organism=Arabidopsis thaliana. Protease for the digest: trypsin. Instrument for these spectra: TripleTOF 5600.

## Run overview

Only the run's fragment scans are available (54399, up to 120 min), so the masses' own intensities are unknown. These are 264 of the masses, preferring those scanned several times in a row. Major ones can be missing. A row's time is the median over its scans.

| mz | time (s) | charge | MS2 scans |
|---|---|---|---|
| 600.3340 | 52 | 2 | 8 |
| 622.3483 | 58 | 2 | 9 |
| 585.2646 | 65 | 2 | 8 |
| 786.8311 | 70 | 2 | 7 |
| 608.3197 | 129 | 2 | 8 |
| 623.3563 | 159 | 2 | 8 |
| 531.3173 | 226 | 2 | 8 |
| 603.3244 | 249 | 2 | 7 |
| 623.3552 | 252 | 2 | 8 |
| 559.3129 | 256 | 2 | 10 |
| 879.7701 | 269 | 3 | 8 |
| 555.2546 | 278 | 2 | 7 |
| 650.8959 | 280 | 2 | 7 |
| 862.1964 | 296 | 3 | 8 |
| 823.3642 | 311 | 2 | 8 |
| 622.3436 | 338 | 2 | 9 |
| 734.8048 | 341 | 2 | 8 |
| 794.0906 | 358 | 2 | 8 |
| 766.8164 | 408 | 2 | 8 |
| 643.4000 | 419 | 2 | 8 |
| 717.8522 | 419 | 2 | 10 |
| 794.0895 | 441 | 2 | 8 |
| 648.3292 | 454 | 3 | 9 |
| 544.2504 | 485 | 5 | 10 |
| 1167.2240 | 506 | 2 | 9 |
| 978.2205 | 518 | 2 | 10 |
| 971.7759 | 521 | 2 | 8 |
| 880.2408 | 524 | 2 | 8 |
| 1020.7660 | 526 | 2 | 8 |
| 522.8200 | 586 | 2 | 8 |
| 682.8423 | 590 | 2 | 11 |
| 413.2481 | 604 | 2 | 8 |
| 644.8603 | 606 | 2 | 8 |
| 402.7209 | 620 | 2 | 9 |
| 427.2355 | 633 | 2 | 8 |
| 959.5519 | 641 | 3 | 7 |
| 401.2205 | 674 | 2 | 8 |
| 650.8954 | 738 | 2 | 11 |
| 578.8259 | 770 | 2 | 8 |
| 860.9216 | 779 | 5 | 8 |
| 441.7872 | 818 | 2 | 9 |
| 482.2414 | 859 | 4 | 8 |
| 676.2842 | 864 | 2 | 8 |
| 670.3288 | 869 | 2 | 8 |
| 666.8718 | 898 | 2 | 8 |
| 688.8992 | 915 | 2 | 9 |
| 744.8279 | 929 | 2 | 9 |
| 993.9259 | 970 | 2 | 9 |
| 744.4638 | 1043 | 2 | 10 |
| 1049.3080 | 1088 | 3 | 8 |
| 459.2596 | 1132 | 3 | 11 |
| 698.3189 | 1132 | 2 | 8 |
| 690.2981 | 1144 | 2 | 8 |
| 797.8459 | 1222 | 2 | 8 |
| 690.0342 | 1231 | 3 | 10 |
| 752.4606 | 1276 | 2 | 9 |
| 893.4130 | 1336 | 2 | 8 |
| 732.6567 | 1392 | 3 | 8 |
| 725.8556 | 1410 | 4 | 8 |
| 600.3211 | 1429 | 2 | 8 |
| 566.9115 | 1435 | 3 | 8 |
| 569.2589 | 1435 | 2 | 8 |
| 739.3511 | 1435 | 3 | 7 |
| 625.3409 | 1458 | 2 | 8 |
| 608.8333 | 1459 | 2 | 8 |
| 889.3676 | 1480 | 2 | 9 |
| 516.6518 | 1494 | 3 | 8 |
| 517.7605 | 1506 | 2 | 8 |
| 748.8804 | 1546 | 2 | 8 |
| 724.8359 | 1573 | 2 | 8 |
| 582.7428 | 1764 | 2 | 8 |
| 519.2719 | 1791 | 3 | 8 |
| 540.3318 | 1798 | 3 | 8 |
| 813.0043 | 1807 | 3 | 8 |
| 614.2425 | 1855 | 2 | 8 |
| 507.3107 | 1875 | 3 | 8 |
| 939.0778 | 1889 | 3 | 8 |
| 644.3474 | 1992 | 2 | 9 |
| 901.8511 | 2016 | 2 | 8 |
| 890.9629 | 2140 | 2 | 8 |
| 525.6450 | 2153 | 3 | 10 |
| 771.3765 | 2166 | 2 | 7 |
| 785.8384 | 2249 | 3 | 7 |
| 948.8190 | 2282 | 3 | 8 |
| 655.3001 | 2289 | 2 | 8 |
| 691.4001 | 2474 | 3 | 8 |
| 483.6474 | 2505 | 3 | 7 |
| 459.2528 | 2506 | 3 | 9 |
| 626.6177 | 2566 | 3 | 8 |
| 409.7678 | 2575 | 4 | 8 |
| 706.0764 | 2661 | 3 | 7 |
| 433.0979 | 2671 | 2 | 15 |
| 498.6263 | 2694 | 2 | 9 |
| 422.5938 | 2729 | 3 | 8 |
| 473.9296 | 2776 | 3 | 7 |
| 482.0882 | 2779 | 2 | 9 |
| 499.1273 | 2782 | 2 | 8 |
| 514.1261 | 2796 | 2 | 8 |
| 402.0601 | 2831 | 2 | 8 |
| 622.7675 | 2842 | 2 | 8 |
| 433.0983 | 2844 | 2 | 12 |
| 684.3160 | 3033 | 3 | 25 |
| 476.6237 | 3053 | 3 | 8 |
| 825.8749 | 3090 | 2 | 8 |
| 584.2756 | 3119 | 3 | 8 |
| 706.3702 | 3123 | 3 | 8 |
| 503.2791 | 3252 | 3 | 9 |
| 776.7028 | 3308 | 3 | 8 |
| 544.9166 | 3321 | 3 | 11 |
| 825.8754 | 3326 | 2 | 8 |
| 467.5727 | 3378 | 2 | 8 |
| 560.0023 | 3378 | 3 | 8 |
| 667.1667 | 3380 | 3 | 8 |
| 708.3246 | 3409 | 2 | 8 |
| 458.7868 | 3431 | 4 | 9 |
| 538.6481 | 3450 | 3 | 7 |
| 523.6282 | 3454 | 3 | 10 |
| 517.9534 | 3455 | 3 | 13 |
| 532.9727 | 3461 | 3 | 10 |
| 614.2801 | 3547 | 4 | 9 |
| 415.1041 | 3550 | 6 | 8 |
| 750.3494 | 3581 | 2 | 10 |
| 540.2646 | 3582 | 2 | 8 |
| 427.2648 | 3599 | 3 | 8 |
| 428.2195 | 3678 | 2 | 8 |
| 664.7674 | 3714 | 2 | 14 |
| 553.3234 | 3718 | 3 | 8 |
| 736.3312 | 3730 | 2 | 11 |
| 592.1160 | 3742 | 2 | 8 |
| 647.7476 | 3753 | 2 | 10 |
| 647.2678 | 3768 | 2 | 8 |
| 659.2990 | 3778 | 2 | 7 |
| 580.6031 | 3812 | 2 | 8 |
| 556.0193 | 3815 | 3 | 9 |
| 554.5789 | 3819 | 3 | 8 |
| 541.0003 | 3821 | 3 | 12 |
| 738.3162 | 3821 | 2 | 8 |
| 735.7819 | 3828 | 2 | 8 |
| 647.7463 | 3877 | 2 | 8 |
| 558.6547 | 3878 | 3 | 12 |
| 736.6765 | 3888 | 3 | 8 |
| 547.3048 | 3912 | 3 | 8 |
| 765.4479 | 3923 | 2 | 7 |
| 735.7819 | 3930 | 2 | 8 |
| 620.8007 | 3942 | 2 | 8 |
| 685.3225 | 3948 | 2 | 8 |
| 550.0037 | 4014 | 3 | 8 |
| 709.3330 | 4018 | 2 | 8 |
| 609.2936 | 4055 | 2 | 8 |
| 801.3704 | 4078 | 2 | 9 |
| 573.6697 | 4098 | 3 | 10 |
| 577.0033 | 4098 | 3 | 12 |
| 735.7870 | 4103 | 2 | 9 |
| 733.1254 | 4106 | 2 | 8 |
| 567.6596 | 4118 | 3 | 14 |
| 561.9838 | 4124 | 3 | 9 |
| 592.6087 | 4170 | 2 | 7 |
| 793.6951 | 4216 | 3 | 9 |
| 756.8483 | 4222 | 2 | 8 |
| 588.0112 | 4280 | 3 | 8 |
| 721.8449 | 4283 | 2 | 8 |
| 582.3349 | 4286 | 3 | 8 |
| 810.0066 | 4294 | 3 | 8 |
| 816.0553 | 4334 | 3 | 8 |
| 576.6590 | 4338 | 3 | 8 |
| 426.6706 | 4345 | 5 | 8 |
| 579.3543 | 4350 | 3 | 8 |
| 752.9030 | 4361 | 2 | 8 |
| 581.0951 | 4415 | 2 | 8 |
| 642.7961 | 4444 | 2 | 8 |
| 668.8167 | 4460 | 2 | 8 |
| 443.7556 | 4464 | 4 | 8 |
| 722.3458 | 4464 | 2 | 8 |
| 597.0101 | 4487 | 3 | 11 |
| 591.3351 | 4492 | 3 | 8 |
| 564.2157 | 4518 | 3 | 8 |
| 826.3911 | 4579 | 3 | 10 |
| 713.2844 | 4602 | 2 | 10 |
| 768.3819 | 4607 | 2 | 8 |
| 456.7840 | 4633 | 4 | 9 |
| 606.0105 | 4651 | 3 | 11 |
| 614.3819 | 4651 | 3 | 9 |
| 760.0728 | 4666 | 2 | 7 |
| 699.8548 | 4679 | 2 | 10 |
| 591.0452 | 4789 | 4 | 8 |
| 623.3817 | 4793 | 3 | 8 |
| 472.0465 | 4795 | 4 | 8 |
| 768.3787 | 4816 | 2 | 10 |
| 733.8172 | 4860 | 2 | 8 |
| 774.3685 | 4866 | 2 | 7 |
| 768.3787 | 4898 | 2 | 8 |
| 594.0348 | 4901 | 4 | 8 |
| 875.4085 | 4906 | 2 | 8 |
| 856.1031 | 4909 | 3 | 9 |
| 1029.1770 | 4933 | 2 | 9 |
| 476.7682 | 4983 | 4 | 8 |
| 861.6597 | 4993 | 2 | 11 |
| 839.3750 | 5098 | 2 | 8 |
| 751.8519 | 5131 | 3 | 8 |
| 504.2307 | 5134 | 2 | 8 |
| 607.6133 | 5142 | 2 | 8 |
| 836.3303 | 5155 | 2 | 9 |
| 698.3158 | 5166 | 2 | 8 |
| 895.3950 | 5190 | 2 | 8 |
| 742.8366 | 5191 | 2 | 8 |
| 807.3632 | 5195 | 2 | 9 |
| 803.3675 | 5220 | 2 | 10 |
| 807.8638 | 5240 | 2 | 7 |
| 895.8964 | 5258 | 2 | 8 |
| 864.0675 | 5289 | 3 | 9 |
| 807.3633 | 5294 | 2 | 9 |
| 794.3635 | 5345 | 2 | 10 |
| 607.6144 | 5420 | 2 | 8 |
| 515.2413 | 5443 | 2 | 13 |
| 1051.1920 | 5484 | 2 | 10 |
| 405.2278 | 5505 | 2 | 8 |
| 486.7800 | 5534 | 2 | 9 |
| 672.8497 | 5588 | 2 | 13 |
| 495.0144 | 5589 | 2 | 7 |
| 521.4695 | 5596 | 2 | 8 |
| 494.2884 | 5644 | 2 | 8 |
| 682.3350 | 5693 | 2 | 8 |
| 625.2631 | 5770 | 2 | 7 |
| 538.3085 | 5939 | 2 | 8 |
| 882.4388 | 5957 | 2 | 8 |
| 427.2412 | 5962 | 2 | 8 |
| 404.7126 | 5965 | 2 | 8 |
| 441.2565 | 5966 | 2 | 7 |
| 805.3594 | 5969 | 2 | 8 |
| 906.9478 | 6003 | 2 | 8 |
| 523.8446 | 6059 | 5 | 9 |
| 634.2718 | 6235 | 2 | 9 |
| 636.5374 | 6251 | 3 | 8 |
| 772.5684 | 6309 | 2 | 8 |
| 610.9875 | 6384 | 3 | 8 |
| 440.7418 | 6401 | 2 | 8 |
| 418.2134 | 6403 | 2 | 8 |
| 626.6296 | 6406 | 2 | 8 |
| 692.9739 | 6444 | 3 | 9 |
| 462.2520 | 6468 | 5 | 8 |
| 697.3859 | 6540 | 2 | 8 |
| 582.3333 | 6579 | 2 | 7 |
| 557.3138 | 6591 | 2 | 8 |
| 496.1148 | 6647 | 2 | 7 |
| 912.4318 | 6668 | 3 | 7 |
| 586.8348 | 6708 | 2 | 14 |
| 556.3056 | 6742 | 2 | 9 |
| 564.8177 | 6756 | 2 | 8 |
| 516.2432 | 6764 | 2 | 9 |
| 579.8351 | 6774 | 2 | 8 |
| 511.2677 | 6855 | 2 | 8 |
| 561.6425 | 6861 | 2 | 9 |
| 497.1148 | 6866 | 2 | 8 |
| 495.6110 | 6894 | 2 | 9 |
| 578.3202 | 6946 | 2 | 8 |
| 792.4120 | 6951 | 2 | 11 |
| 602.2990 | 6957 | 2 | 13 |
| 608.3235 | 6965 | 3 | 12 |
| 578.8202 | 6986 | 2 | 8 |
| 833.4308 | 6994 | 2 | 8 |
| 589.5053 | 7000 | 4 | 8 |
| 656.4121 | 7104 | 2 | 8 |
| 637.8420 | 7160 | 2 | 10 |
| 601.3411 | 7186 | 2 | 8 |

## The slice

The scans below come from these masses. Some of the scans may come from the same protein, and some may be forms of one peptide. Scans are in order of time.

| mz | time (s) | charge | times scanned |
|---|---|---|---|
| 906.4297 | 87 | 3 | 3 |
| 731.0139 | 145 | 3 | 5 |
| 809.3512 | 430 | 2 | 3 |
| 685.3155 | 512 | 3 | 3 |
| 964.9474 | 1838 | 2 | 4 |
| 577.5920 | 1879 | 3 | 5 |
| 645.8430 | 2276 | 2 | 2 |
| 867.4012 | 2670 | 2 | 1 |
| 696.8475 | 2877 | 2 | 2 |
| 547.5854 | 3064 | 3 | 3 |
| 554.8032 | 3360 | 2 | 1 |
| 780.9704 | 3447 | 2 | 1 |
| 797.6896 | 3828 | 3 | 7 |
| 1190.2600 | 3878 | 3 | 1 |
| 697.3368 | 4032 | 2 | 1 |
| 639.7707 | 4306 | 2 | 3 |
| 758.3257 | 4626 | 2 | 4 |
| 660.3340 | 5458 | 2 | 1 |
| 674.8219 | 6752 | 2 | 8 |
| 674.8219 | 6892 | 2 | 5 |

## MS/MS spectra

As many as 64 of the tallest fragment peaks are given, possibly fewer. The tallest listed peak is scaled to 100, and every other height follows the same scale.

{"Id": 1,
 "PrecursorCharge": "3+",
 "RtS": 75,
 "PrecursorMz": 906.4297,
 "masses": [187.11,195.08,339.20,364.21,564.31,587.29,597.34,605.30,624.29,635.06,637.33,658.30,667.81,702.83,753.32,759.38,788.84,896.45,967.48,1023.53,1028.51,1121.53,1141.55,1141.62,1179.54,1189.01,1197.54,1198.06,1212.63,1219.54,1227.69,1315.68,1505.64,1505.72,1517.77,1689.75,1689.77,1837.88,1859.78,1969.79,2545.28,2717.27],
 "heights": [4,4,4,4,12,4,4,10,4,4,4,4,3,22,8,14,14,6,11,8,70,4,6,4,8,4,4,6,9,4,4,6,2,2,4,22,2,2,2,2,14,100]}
Proposed sequence: SRPRTSENVLASSKDTT[+79.9663]PQNYER via the M+1 peak (confidence 0.20); alternatively SRPRTSENVLASSKDT[+79.9663]TPQNYER via the M+1 peak (confidence 0.05); alternatively SRPRTSENVLASS[+79.9663]KDTTPQNYER via the M+1 peak (confidence 0.05)
The fragments leave the site open.
From: non-specific serine/threonine protein kinase (AT9943_LOCUS21169, A0A7G2FDB0), if the peptide is right
Peak labels under the best match:
1689.75  y14
788.84  y13++
967.48  y17-H3PO4++
1179.54  y20-H2O++
753.32  y12++
1198.06  b21-H2O++
1505.64  y12

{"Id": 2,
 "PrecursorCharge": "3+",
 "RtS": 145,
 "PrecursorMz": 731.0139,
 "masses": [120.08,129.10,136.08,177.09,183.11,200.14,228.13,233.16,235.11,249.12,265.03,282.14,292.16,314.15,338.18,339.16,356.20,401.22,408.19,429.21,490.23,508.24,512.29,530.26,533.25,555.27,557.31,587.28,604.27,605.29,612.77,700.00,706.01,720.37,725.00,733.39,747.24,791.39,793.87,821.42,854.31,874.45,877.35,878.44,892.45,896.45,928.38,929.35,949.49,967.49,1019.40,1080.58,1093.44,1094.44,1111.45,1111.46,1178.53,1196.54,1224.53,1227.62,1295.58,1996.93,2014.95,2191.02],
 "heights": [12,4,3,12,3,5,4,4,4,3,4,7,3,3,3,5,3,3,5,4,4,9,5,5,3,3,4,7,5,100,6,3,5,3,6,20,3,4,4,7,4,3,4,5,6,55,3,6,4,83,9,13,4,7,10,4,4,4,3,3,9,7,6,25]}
Proposed sequence: QVQC[+305.0682]ISFIAYKPPSFTG (confidence 0.90)
From: Ribulose bisphosphate carboxylase small subunit 1A, chloroplastic (RBCS-1A, P10795)
Peak labels:
605.29  y6
967.49  y9
896.45  y8
2191.02  parent
733.39  y7
1080.58  y10
120.08  imm. F
177.09  y2
508.24  y5
1295.58  b9
587.28  y6-H2O
282.14  internal-PPS
1094.44  b7-NH3
1996.93  b15-H2O
725.00  parent-H2O+++
2014.95  b15
339.16  b3-NH3
530.26  internal-PPSFT
878.44  y8-H2O
200.14  a2
429.21  internal-PPSF
228.13  b2
1111.46  b7
1093.44  b7-H2O
793.87  b11++
235.11  internal-SF
1196.54  a8
490.23  y5-H2O
877.35  b5
949.49  y9-H2O
747.24  b4-NH3
136.08  imm. Y
292.16  internal-YK
356.20  b3
249.12  internal-FT
338.18  b3-H2O
1224.53  b8
1227.62  y11

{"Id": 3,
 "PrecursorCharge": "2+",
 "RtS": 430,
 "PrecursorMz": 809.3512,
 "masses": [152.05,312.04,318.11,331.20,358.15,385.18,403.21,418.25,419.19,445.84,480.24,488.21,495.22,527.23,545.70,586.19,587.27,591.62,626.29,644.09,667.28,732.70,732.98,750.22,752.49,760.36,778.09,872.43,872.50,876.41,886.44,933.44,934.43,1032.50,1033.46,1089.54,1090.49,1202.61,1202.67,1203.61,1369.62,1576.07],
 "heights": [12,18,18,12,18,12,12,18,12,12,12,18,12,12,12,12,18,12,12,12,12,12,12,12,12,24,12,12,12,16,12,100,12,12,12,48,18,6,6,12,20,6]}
Proposed sequence: T[+79.9663]M[+15.9949]SLGVGGNGETSGVR (confidence 0.60); alternatively TM[+15.9949]S[+79.9663]LGVGGNGETSGVR (confidence 0.30)
The fragments leave the site open.
From: GTD-binding domain-containing protein (MYOB12, F4KDE6)
Peak labels under the best match:
933.44  y10
760.36  parent-H3PO4++
318.11  b3-H3PO4
876.41  y9
1032.50  y11
586.19  b5
1202.61  y13

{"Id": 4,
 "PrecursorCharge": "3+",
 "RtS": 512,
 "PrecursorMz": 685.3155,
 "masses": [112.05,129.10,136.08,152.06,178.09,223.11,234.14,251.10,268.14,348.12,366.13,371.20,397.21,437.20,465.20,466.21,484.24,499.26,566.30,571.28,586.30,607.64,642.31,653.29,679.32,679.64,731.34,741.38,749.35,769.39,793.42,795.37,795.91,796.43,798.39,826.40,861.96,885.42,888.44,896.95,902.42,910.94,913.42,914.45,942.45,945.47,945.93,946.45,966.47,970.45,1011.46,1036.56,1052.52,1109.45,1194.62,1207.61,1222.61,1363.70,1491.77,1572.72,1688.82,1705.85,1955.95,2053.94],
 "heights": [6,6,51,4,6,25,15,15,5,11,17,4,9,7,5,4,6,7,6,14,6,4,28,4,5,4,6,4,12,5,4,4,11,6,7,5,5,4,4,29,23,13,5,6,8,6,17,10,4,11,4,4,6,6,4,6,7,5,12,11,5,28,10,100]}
Proposed sequence: YSDVQRPVS[+79.9663]GSGVASSYSK (confidence 0.85); alternatively YSDVQRPVSGS[+79.9663]GVASSYSK (confidence 0.10)
The fragments leave the site open.
From: YTH domain-containing protein ECT2 (ECT2, Q9LJE5)
Peak labels under the best match:
136.08  imm. Y
896.95  y18-H3PO4++
1705.85  y17-H3PO4
642.31  y6
223.11  a2
902.42  y17++
945.93  y18++
366.13  b3
251.10  b2
234.14  y2
571.28  y5
1491.77  y15-H3PO4
749.35  b6
348.12  b3-H2O
795.91  y16-H3PO4++
1572.72  y15-NH3
397.21  y3
942.45  y10
499.26  internal-DVQR
437.20  a4
798.39  y8
484.24  y4
1109.45  y11
731.34  y14++
1207.61  y13-H3PO4
945.47  b8
679.32  parent-H2O+++
1363.70  y14-H3PO4
1688.82  y16
465.20  b4
741.38  y7
653.29  y13++
679.64  parent-NH3+++
885.42  y9
1011.46  y11-H3PO4
795.37  y15++

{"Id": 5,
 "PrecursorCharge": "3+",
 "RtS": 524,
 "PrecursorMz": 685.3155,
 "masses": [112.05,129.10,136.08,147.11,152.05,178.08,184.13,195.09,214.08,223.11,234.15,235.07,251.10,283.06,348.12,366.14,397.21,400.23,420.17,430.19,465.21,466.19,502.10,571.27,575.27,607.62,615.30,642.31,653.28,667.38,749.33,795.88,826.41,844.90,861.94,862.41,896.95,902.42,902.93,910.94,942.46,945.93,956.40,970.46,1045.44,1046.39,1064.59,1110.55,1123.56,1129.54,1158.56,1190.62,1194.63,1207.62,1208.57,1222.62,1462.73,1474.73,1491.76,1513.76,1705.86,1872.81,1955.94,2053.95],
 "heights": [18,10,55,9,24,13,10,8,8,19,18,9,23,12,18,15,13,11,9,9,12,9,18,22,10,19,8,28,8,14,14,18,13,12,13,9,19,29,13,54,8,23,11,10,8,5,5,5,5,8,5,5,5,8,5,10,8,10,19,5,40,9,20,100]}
The same precursor as scan 4 and at about the same time. The peaks in common include that scan's y2, y3, y5, y6, y10, y13++, y17++ and y18++.
Proposed sequence: YSDVQRPVS[+79.9663]GSGVASSYSK (confidence 0.90); alternatively YSDVQRPVSGS[+79.9663]GVASSYSK (confidence 0.05)
The fragments leave the site open.
From: YTH domain-containing protein ECT2 (ECT2, Q9LJE5)
Peak labels under the best match:
136.08  imm. Y
1705.86  y17-H3PO4
902.42  y17++
642.31  y6
251.10  b2
945.93  y18++
571.27  y5
896.95  y18-H3PO4++
1491.76  y15-H3PO4
223.11  a2
348.12  b3-H2O
234.15  y2
366.14  b3
397.21  y3
844.90  y16++
129.10  y1-H2O
430.19  internal-SDVQ
147.11  y1
653.28  y13++
942.46  y10
1207.62  y13-H3PO4
1110.55  y12-H3PO4
1158.56  b11-H3PO4

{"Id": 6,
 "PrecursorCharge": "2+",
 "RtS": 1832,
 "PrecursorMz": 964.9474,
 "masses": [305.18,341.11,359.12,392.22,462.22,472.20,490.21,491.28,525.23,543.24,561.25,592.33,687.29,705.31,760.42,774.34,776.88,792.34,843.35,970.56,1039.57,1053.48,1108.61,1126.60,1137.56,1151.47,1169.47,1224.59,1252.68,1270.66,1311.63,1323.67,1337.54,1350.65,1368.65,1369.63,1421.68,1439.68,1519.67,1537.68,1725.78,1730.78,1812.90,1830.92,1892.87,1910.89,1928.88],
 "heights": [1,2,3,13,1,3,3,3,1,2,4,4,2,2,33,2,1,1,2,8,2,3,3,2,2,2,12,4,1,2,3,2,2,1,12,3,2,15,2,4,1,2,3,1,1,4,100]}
Proposed sequence: DSSSIAGSSS[+79.9663]PIPATVSTGK (confidence 0.99)
From: TOM1-like protein 6 (TOL6, O80910)
Peak labels:
1928.88  parent
760.42  y8
1439.68  y15
392.22  y4
1368.65  y14
1169.47  b12
970.56  y10
592.33  y6
1537.68  b16
561.25  b6
1224.59  y12
472.20  b5-H2O
359.12  b4-H2O
1311.63  y13
490.21  b5
491.28  y5
1337.54  b14
1137.56  y11
687.29  b8-H2O
705.31  b8
1421.68  y15-H2O
1151.47  b12-H2O
1126.60  y12-H3PO4
1039.57  y11-H3PO4
1519.67  b16-H2O
774.34  b9-H2O
543.24  b6-H2O
1270.66  y14-H3PO4
305.18  y3
1350.65  y14-H2O
792.34  b9
1725.78  b18
776.88  y16++

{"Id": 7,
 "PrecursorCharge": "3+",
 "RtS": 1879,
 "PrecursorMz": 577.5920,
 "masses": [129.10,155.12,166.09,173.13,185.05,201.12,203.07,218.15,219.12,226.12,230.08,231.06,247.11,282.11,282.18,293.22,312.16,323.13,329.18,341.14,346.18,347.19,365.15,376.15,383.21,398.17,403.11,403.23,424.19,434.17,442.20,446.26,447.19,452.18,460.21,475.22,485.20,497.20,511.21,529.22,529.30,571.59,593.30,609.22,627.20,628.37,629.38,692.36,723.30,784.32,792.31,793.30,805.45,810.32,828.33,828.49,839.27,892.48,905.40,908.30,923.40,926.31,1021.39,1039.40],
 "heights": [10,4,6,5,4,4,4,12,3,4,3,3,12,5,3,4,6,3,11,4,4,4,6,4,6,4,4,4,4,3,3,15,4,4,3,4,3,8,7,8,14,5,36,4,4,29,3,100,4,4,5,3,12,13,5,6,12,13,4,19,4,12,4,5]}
Proposed sequence: DDKTS[+79.9663]PDSIVM[+15.9949]VEAK (confidence 0.80); alternatively DDKT[+79.9663]SPDSIVM[+15.9949]VEAK (confidence 0.20)
The fragments leave the site open.
From: Similarity to heat shock protein (Q9FND5)
Peak labels under the best match:
692.36  y6
593.30  y5
628.37  y6-CH4SO
908.30  b8-H2O
446.26  y4
892.48  y8
247.11  internal-VM[+15.9949]
218.15  y2
839.27  b7
805.45  y7
926.31  b8
329.18  y3-H2O
129.10  y1-H2O
529.22  b5-H3PO4
1039.40  b9
571.59  parent-H2O+++
828.33  b8-H3PO4
203.07  a2
341.14  b3-H2O
475.22  internal-VM[+15.9949]VE
627.20  b5
403.23  y7++
1021.39  b9-H2O
376.15  internal-M[+15.9949]VE
784.32  b14-NH3++
346.18  internal-VM[+15.9949]V
201.12  y2-NH3
347.19  y3
442.20  b4-H2O
219.12  internal-VM[+15.9949]-CO
231.06  b2
460.21  b4

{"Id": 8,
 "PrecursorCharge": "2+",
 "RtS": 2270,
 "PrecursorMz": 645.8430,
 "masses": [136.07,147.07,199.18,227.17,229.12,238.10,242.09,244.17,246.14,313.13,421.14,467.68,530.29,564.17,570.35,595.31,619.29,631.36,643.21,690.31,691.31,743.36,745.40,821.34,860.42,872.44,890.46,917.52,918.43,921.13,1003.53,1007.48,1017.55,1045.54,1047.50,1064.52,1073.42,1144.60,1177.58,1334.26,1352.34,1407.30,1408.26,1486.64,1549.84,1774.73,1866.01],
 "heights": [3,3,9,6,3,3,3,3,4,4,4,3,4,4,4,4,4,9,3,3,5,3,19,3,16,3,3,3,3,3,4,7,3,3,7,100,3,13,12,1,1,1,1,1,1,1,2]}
Proposed sequence: IIGFDNTRQVQ (confidence 0.99)
From: Ribulose bisphosphate carboxylase small subunit 1A, chloroplastic (RBCS-1A, P10795) (or a close relative)
Peak labels:
1064.52  y9
745.40  y6
860.42  y7
1144.60  b10
1177.58  y10
631.36  y5
199.18  a2
1007.48  y8
1047.50  y9-NH3
227.17  b2
229.12  y2-NH3
743.36  b7-H2O
1045.54  b9

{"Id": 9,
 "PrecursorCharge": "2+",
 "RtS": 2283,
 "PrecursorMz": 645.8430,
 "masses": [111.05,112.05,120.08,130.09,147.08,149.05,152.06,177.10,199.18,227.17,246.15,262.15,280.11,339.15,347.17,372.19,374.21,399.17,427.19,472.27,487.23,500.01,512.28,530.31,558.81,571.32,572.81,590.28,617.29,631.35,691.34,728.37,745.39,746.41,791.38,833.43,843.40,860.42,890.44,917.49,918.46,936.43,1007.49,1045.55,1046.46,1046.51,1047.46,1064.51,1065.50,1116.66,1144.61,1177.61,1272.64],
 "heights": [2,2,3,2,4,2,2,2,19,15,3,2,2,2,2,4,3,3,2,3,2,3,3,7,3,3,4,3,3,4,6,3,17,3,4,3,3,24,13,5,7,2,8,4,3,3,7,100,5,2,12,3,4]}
The same precursor as scan 8 and at about the same time. The peaks in common include that scan's b2, b9, b10, y5, y6, y7, y8 and y9.
Proposed sequence: IIGFDNTRQVQ (confidence 0.99)
From: Ribulose bisphosphate carboxylase small subunit 1A, chloroplastic (RBCS-1A, P10795) (or a close relative)
Peak labels:
1064.51  y9
860.42  y7
199.18  a2
745.39  y6
227.17  b2
1144.61  b10
1007.49  y8
530.31  y4
917.49  b8
1045.55  b9
572.81  b10++
147.08  y1
631.35  y5
1177.61  y10
1046.51  y9-H2O
246.15  y2
374.21  y3
120.08  imm. F
728.37  y6-NH3
843.40  y7-NH3
487.23  internal-DNTR

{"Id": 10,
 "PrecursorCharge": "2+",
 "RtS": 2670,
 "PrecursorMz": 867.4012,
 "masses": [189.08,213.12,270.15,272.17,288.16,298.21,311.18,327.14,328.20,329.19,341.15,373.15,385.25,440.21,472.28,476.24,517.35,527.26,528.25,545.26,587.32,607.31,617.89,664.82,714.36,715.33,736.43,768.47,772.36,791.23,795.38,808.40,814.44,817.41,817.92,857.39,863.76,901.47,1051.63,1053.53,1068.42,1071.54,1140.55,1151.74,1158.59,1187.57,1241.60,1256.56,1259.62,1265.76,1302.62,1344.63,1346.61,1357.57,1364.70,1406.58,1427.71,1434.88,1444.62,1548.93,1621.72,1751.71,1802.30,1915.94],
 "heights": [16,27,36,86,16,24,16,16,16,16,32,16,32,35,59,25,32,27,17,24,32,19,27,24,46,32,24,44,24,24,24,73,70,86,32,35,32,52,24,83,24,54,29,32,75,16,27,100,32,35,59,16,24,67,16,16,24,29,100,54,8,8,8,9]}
Proposed sequence: TSVSTSTS[+79.9663]SGGLDSLPR via the M+2 peak (confidence 0.75); alternatively TSVSTST[+79.9663]SSGGLDSLPR via the M+2 peak (confidence 0.20)
The fragments leave the site open.
From: Protein MOR1 (MOR1, Q94FN2)
Peak labels under the best match:
1444.62  y14
1256.56  y12
272.17  y2
817.41  parent-H3PO4++
1158.59  y12-H3PO4
814.44  y8
472.28  y4
1071.54  y11-H3PO4
901.47  y9
270.15  b3-H2O
857.39  parent-H2O++
385.25  y3
587.32  y5
1259.62  y13-H3PO4
476.24  b5
545.26  b6-H2O
772.36  y15++
288.16  b3

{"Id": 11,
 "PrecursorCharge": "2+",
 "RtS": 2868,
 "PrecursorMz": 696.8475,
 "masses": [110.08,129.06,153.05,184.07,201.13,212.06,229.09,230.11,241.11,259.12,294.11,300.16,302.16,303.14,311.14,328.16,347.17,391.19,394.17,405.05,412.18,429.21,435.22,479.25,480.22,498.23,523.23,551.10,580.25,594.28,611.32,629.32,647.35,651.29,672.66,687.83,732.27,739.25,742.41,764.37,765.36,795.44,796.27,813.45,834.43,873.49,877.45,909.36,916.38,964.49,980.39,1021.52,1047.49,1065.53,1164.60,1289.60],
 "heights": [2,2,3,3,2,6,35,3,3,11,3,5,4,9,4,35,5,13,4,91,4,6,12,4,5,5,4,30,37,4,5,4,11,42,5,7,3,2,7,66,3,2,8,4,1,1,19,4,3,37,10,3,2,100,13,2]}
Proposed sequence: NNVTSIIAGC[+57.0215]TSR (confidence 0.99)
From: ATP-dependent Clp protease proteolytic subunit 4, chloroplastic (CLPP4, Q94B60)
Peak labels:
1065.53  y10
764.37  y7
651.29  y6
580.25  y5
964.49  y9
328.16  b3
229.09  b2
877.45  y8
1164.60  y11
742.41  b7
212.06  b2-NH3
429.21  b4
611.32  b6-H2O
498.23  b5-H2O
311.14  b3-NH3
813.45  b8
412.18  b4-NH3
523.23  y4
795.44  b8-H2O

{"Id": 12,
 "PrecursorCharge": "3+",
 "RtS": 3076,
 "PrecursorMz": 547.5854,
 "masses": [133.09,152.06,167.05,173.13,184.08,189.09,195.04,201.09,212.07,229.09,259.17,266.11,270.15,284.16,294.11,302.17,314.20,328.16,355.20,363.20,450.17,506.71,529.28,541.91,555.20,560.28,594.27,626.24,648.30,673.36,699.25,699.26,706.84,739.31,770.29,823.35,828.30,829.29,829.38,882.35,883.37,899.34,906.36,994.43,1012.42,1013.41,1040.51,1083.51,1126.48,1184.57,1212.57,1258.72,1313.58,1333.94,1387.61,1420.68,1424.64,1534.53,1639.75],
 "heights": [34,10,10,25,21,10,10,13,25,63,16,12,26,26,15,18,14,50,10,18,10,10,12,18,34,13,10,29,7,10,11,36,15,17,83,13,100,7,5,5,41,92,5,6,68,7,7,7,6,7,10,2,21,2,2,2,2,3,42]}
Relative to scan 11, the neutral mass is about 248.05 Da heavier. Shared peaks include that scan's b2 and b3. Moved by the same mass: that scan's y5 to 828.30, y6 to 899.34, y7 to 1012.42, y10 to 1313.58.
Proposed sequence: NNVTSIIAGC[+305.0682]TSR (confidence 0.85)
From: ATP-dependent Clp protease proteolytic subunit 4, chloroplastic (CLPP4, Q94B60)
Peak labels:
828.30  y5
899.34  y6
1012.42  y7
229.09  b2
328.16  b3
284.16  internal-TSI-H2O
212.07  b2-NH3
1313.58  y10
302.17  internal-TSI
363.20  y3
541.91  parent-NH3+++
706.84  y11++
201.09  a2
450.17  y6++
506.71  y7++
994.43  y7-H2O

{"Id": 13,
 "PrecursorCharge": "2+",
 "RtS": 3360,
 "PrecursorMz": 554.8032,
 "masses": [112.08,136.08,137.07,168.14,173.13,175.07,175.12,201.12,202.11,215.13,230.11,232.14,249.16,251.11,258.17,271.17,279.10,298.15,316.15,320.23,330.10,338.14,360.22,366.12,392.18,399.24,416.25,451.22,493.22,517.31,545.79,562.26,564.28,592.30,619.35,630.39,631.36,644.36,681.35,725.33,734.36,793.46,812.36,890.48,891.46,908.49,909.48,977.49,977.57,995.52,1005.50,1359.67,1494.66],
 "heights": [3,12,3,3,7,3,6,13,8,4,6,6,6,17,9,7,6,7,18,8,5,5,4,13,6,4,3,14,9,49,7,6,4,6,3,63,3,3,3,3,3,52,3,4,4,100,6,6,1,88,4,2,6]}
Proposed sequence: ISDYITQLR (confidence 0.99)
From: Ferritin-1, chloroplastic (FER1, Q39101)
Peak labels:
908.49  y7
995.52  y8
630.39  y5
793.46  y6
517.31  y4
316.15  b3
201.12  b2
136.08  imm. Y
173.13  a2
271.17  y2-NH3
545.79  parent-H2O++
279.10  internal-DY
592.30  b5
175.12  y1
977.49  y8-H2O
399.24  y3-NH3
890.48  y7-H2O
891.46  y7-NH3

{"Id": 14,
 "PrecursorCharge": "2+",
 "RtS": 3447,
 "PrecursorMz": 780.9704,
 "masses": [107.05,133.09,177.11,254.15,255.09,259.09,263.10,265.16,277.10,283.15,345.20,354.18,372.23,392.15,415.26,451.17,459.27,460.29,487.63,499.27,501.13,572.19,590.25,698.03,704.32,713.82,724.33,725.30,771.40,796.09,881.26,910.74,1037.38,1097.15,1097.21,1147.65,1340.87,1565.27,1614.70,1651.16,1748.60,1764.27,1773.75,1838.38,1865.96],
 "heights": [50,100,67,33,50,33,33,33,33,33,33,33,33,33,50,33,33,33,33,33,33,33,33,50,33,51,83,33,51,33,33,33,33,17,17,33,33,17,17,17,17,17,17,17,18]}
Proposed sequence: no peptide assigned

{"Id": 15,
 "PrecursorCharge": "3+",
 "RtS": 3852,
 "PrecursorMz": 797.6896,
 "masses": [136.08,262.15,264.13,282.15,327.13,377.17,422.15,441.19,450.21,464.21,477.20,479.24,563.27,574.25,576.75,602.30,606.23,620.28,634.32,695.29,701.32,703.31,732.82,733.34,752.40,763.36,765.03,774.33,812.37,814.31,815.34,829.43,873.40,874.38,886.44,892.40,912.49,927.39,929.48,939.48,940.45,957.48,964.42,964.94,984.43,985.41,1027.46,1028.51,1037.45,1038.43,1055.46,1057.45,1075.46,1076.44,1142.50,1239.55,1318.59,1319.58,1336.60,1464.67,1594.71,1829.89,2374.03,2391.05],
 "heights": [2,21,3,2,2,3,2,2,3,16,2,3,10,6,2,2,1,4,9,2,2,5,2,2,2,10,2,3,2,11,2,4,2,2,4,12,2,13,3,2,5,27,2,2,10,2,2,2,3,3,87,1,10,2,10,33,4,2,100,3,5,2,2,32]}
Proposed sequence: KFS[+79.9663]EQNIGAPPSYEEAVSDSR (confidence 0.99)
From: Clathrin interactor EPSIN 2 (EPSIN2, Q67YI9)
Peak labels:
1336.60  b12
1055.46  b9
1239.55  y11
2391.05  parent
957.48  b9-H3PO4
262.15  y2
464.21  y4
927.39  b7
892.40  y8
814.31  b6
1142.50  y10
563.27  y5
984.43  b8
763.36  y7
634.32  y6
574.25  internal-PPSYE
829.43  b7-H3PO4
1318.59  b12-H2O
620.28  y11++
886.44  b8-H3PO4
479.24  b9-H3PO4++
377.17  y3
1464.67  y14
1037.45  b9-H2O
1038.43  b9-NH3
282.15  y5++
576.75  b10++
732.82  y14++
1027.46  a9
1319.58  b12-NH3
765.03  parent-H3PO4+++
874.38  y8-H2O
136.08  imm. Y
422.15  internal-YEE
602.30  b5-H3PO4
1829.89  b17-H3PO4
477.20  internal-PSYE
964.42  b17++
606.23  internal-PSYEE

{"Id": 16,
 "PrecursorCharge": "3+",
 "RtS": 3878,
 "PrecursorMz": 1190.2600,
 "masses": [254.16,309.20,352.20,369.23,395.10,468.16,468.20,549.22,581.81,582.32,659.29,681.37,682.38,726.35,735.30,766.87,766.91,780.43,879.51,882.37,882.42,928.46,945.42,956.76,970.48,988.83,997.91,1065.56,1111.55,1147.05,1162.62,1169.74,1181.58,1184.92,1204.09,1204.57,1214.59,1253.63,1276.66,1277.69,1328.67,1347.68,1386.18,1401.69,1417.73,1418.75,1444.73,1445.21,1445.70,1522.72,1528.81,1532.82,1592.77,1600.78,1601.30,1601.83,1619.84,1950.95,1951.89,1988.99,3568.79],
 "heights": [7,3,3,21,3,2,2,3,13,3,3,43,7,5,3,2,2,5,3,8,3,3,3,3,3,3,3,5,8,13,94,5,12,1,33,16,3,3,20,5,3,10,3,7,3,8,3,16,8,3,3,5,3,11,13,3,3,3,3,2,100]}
Proposed sequence: RPS[+79.9663]QSVFPISLDDLSDISLAANPPSTVPTNPPR (confidence 0.60); alternatively RPSQS[+79.9663]VFPISLDDLSDISLAANPPSTVPTNPPR (confidence 0.15); alternatively RPSQSVFPIS[+79.9663]LDDLSDISLAANPPSTVPTNPPR (confidence 0.10)
The fragments leave the site open.
From: At5g02550 (At5g02550, Q9LZ47)
Peak labels under the best match:
1162.62  y11
681.37  y6
1204.09  b22++
369.23  y3
1276.66  y12
581.81  y11++
1147.05  b21++
1600.78  b30++
1347.68  y13
882.37  b7
1111.55  b20++
1418.75  y14
254.16  b2
1401.69  y14-NH3
1065.56  y10
780.43  y7
352.20  y3-NH3
549.22  b4
970.48  b18-H3PO4++
1386.18  b26-H2O++
1417.73  y27++
1444.73  b27++
1522.72  b13
1601.83  y16-NH3
1950.95  b17

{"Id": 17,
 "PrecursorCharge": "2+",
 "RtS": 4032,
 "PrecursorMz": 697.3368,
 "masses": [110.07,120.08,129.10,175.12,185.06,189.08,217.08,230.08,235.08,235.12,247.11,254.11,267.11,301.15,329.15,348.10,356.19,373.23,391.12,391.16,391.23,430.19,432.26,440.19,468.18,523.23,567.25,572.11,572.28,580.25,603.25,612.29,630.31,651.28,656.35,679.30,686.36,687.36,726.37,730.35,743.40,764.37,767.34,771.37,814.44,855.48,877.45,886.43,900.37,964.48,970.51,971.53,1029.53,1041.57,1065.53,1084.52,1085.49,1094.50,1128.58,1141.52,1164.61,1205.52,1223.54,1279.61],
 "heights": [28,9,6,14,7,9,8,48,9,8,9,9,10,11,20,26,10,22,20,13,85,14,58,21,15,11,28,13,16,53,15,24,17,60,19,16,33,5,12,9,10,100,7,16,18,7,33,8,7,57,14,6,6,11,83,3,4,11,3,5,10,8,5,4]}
Against scan 11, the neutral mass is about 0.98 Da heavier. Recurring here: scan 11's y4, y5, y6, y7, y8, y9, y10 and y11. Shifted by that mass: that scan's b2 to 230.08, b3 to 329.15, b4 to 430.19, b7 to 743.40, b8 to 814.44.
Proposed sequence: NN[+0.9840]VTSIIAGC[+57.0215]TSR (confidence 0.60); alternatively N[+0.9840]NVTSIIAGC[+57.0215]TSR (confidence 0.40)
The fragments leave the site open.
From: ATP-dependent Clp protease proteolytic subunit 4, chloroplastic (CLPP4, Q94B60)
Peak labels under the best match:
764.37  y7
1065.53  y10
651.28  y6
964.48  y9
580.25  y5
230.08  b2
877.45  y8
612.29  b6-H2O
329.15  b3
814.44  b8
630.31  b6
175.12  y1
430.19  b4
726.37  b7-NH3
301.15  a3
523.23  y4
743.40  b7
1164.61  y11
1279.61  y12

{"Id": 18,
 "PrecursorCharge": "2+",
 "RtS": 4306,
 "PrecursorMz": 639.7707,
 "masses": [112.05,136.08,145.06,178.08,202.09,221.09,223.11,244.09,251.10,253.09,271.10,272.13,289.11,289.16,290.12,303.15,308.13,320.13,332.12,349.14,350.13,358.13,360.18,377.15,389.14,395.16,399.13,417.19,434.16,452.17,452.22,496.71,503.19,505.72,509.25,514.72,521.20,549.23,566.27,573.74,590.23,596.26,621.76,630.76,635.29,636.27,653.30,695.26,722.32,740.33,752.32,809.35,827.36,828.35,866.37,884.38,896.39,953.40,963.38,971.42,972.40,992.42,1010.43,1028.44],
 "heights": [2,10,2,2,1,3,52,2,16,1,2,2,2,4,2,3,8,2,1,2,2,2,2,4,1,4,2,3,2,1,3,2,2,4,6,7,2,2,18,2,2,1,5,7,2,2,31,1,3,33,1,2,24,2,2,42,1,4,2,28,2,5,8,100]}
Proposed sequence: none found

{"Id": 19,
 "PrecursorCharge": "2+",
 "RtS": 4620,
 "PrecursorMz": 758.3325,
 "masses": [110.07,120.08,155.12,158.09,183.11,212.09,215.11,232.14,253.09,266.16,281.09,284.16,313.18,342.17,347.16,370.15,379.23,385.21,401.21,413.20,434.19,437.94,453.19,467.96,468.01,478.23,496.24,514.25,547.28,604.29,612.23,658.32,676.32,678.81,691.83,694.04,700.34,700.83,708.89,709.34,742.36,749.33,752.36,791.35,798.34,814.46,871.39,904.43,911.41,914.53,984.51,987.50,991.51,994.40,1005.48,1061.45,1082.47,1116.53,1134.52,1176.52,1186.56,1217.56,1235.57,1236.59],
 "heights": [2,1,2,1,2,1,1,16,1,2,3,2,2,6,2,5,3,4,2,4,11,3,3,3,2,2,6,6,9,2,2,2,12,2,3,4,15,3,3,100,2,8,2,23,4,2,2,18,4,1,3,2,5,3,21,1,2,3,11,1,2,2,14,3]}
Proposed sequence: T[+79.9663]VTETIDEISDGR (confidence 0.98)
From: Serine/threonine-protein kinase STN7, chloroplastic (STN7, Q9S713)
Peak labels:
709.34  parent-H3PO4++
791.35  y7
1005.48  y9
904.43  y8
232.14  y2
1235.57  y11
676.32  y6
434.19  y4
1134.52  y10
547.28  y5
749.33  parent-H2O++
514.25  b5-H3PO4
413.20  b4-H3PO4
1116.53  y10-H2O
281.09  b2
742.36  b7-H3PO4
658.32  y6-H2O
284.16  b3-H3PO4
347.16  y3
871.39  b8-H3PO4
1186.56  b11-H3PO4
183.11  b2-H3PO4
612.23  b5
1082.47  b9
1217.56  y11-H2O
158.09  y1-NH3
215.11  y2-NH3

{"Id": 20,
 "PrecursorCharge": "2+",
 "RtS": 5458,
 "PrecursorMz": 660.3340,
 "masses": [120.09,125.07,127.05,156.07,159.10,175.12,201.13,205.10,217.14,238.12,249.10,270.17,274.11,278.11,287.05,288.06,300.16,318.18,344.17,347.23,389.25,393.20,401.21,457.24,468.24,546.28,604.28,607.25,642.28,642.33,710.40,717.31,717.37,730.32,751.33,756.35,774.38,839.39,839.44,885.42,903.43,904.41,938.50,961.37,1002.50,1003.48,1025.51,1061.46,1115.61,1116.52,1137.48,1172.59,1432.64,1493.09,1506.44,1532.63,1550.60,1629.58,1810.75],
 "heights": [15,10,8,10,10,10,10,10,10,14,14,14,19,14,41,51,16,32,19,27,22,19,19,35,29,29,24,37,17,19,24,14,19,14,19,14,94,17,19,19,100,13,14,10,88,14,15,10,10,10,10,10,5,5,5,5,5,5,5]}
Proposed sequence: M[+15.9949]LREVEEIER (confidence 0.90)
From: hypothetical protein (AT9943_LOCUS15073, A0A7G2F121)
Peak labels:
903.43  b7
774.38  b6
546.28  b4
885.42  b7-H2O
175.12  y1

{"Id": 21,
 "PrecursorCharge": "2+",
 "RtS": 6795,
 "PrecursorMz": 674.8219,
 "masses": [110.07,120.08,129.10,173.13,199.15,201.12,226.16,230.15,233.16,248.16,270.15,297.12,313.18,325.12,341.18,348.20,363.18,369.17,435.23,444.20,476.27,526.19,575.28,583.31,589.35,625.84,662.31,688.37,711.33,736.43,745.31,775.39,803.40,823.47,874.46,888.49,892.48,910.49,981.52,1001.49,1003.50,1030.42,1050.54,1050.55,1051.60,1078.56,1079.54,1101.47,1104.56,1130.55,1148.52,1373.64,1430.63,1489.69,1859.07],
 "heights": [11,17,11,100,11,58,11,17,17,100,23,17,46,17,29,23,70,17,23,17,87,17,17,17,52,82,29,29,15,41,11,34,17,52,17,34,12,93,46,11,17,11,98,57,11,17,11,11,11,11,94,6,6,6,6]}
Proposed sequence: SLS[+79.9663]ASSFLIDTK (confidence 0.99)
From: 6-phosphofructo-2-kinase/fructose-2,6-bisphosphatase (FKFBP, Q9MB58)
Peak labels:
173.13  a2
248.16  y2
1148.52  y10
910.49  y8
476.27  y4
625.84  parent-H3PO4++
363.18  y3
201.12  b2
1050.55  y10-H3PO4
589.35  y5
981.52  y9
736.43  y6
775.39  b8-H3PO4
888.49  b9-H3PO4
341.18  b4-H3PO4
662.31  b7-H3PO4
435.23  internal-SSFL
120.08  imm. F
230.15  y2-H2O
526.19  b5
1003.50  b10-H3PO4
892.48  y8-H2O
129.10  y1-H2O
1101.47  b10
1104.56  b11-H3PO4

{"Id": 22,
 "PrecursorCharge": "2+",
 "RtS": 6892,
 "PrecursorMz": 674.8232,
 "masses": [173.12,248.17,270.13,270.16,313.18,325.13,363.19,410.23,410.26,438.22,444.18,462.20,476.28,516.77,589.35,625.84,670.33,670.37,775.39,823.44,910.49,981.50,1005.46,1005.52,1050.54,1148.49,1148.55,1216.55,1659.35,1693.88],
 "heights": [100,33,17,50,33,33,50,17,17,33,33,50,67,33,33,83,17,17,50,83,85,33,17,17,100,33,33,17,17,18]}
Same precursor as scan 21, but 2 min later. The peaks in common include scan 21's y3, y4, y5, y8 and y9.
Proposed sequence: SLS[+79.9663]ASSFLIDTK (confidence 0.55); alternatively S[+79.9663]LSASSFLIDTK (confidence 0.40)
The fragments leave the site open.
From: 6-phosphofructo-2-kinase/fructose-2,6-bisphosphatase (FKFBP, Q9MB58)
Peak labels under the best match:
173.12  a2
1050.54  y10-H3PO4
910.49  y8
625.84  parent-H3PO4++
823.44  y7
476.28  y4
363.19  y3
775.39  b8-H3PO4
589.35  y5
981.50  y9

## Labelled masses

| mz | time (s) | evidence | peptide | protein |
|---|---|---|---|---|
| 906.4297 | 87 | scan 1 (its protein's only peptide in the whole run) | SRPRTSENVLASSKDTT[+79.9663]PQNYER via the M+1 peak (only a guess) | non-specific serine/threonine protein kinase (A0A7G2FDB0), if the peptide is right (rests on one peptide) |
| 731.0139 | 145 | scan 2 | QVQC[+305.0682]ISFIAYKPPSFTG | RBCS-1A |
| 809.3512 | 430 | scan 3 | T[+79.9663]M[+15.9949]SLGVGGNGETSGVR (site uncertain) | MYOB12 |
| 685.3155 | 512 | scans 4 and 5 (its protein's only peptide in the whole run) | YSDVQRPVS[+79.9663]GSGVASSYSK (site uncertain) | ECT2 (rests on one peptide) |
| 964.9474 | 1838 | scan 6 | DSSSIAGSSS[+79.9663]PIPATVSTGK | TOL6 |
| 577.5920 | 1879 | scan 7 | DDKTS[+79.9663]PDSIVM[+15.9949]VEAK (site uncertain) | Similarity to heat shock protein (Q9FND5) |
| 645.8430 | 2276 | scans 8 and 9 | IIGFDNTRQVQ | RBCS-1A (or a close relative) |
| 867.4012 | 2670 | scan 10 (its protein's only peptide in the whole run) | TSVSTSTS[+79.9663]SGGLDSLPR via the M+2 peak (site uncertain) | MOR1 (rests on one peptide) |
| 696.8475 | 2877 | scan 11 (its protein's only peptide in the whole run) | NNVTSIIAGC[+57.0215]TSR | CLPP4 (rests on one peptide) |
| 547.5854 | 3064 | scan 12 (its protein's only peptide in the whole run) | NNVTSIIAGC[+305.0682]TSR | CLPP4 (rests on one peptide) |
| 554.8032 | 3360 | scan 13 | ISDYITQLR | FER1 |
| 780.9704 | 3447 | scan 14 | no label | - |
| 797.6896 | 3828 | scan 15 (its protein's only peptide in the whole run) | KFS[+79.9663]EQNIGAPPSYEEAVSDSR | EPSIN2 (rests on one peptide) |
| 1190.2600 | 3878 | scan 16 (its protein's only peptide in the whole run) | RPS[+79.9663]QSVFPISLDDLSDISLAANPPSTVPTNPPR (site uncertain) | At5g02550 (Q9LZ47) (rests on one peptide) |
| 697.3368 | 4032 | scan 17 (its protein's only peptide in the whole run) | NN[+0.9840]VTSIIAGC[+57.0215]TSR (site uncertain) | CLPP4 (rests on one peptide) |
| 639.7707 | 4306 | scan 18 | no label | - |
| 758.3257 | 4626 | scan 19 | T[+79.9663]VTETIDEISDGR | STN7 |
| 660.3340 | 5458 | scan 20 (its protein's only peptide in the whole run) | M[+15.9949]LREVEEIER | hypothetical protein (A0A7G2F121) (rests on one peptide) |
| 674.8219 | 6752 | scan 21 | SLS[+79.9663]ASSFLIDTK | FKFBP |
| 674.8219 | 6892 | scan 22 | SLS[+79.9663]ASSFLIDTK (site uncertain) | FKFBP |

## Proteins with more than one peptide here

- Scans 2, 8 and 9: 2 peptides of Ribulose bisphosphate carboxylase small subunit 1A, chloroplastic (RBCS-1A, P10795). These scans cover residues 156-180 of its 180 residues. 1 of the peptides could also come from a close relative.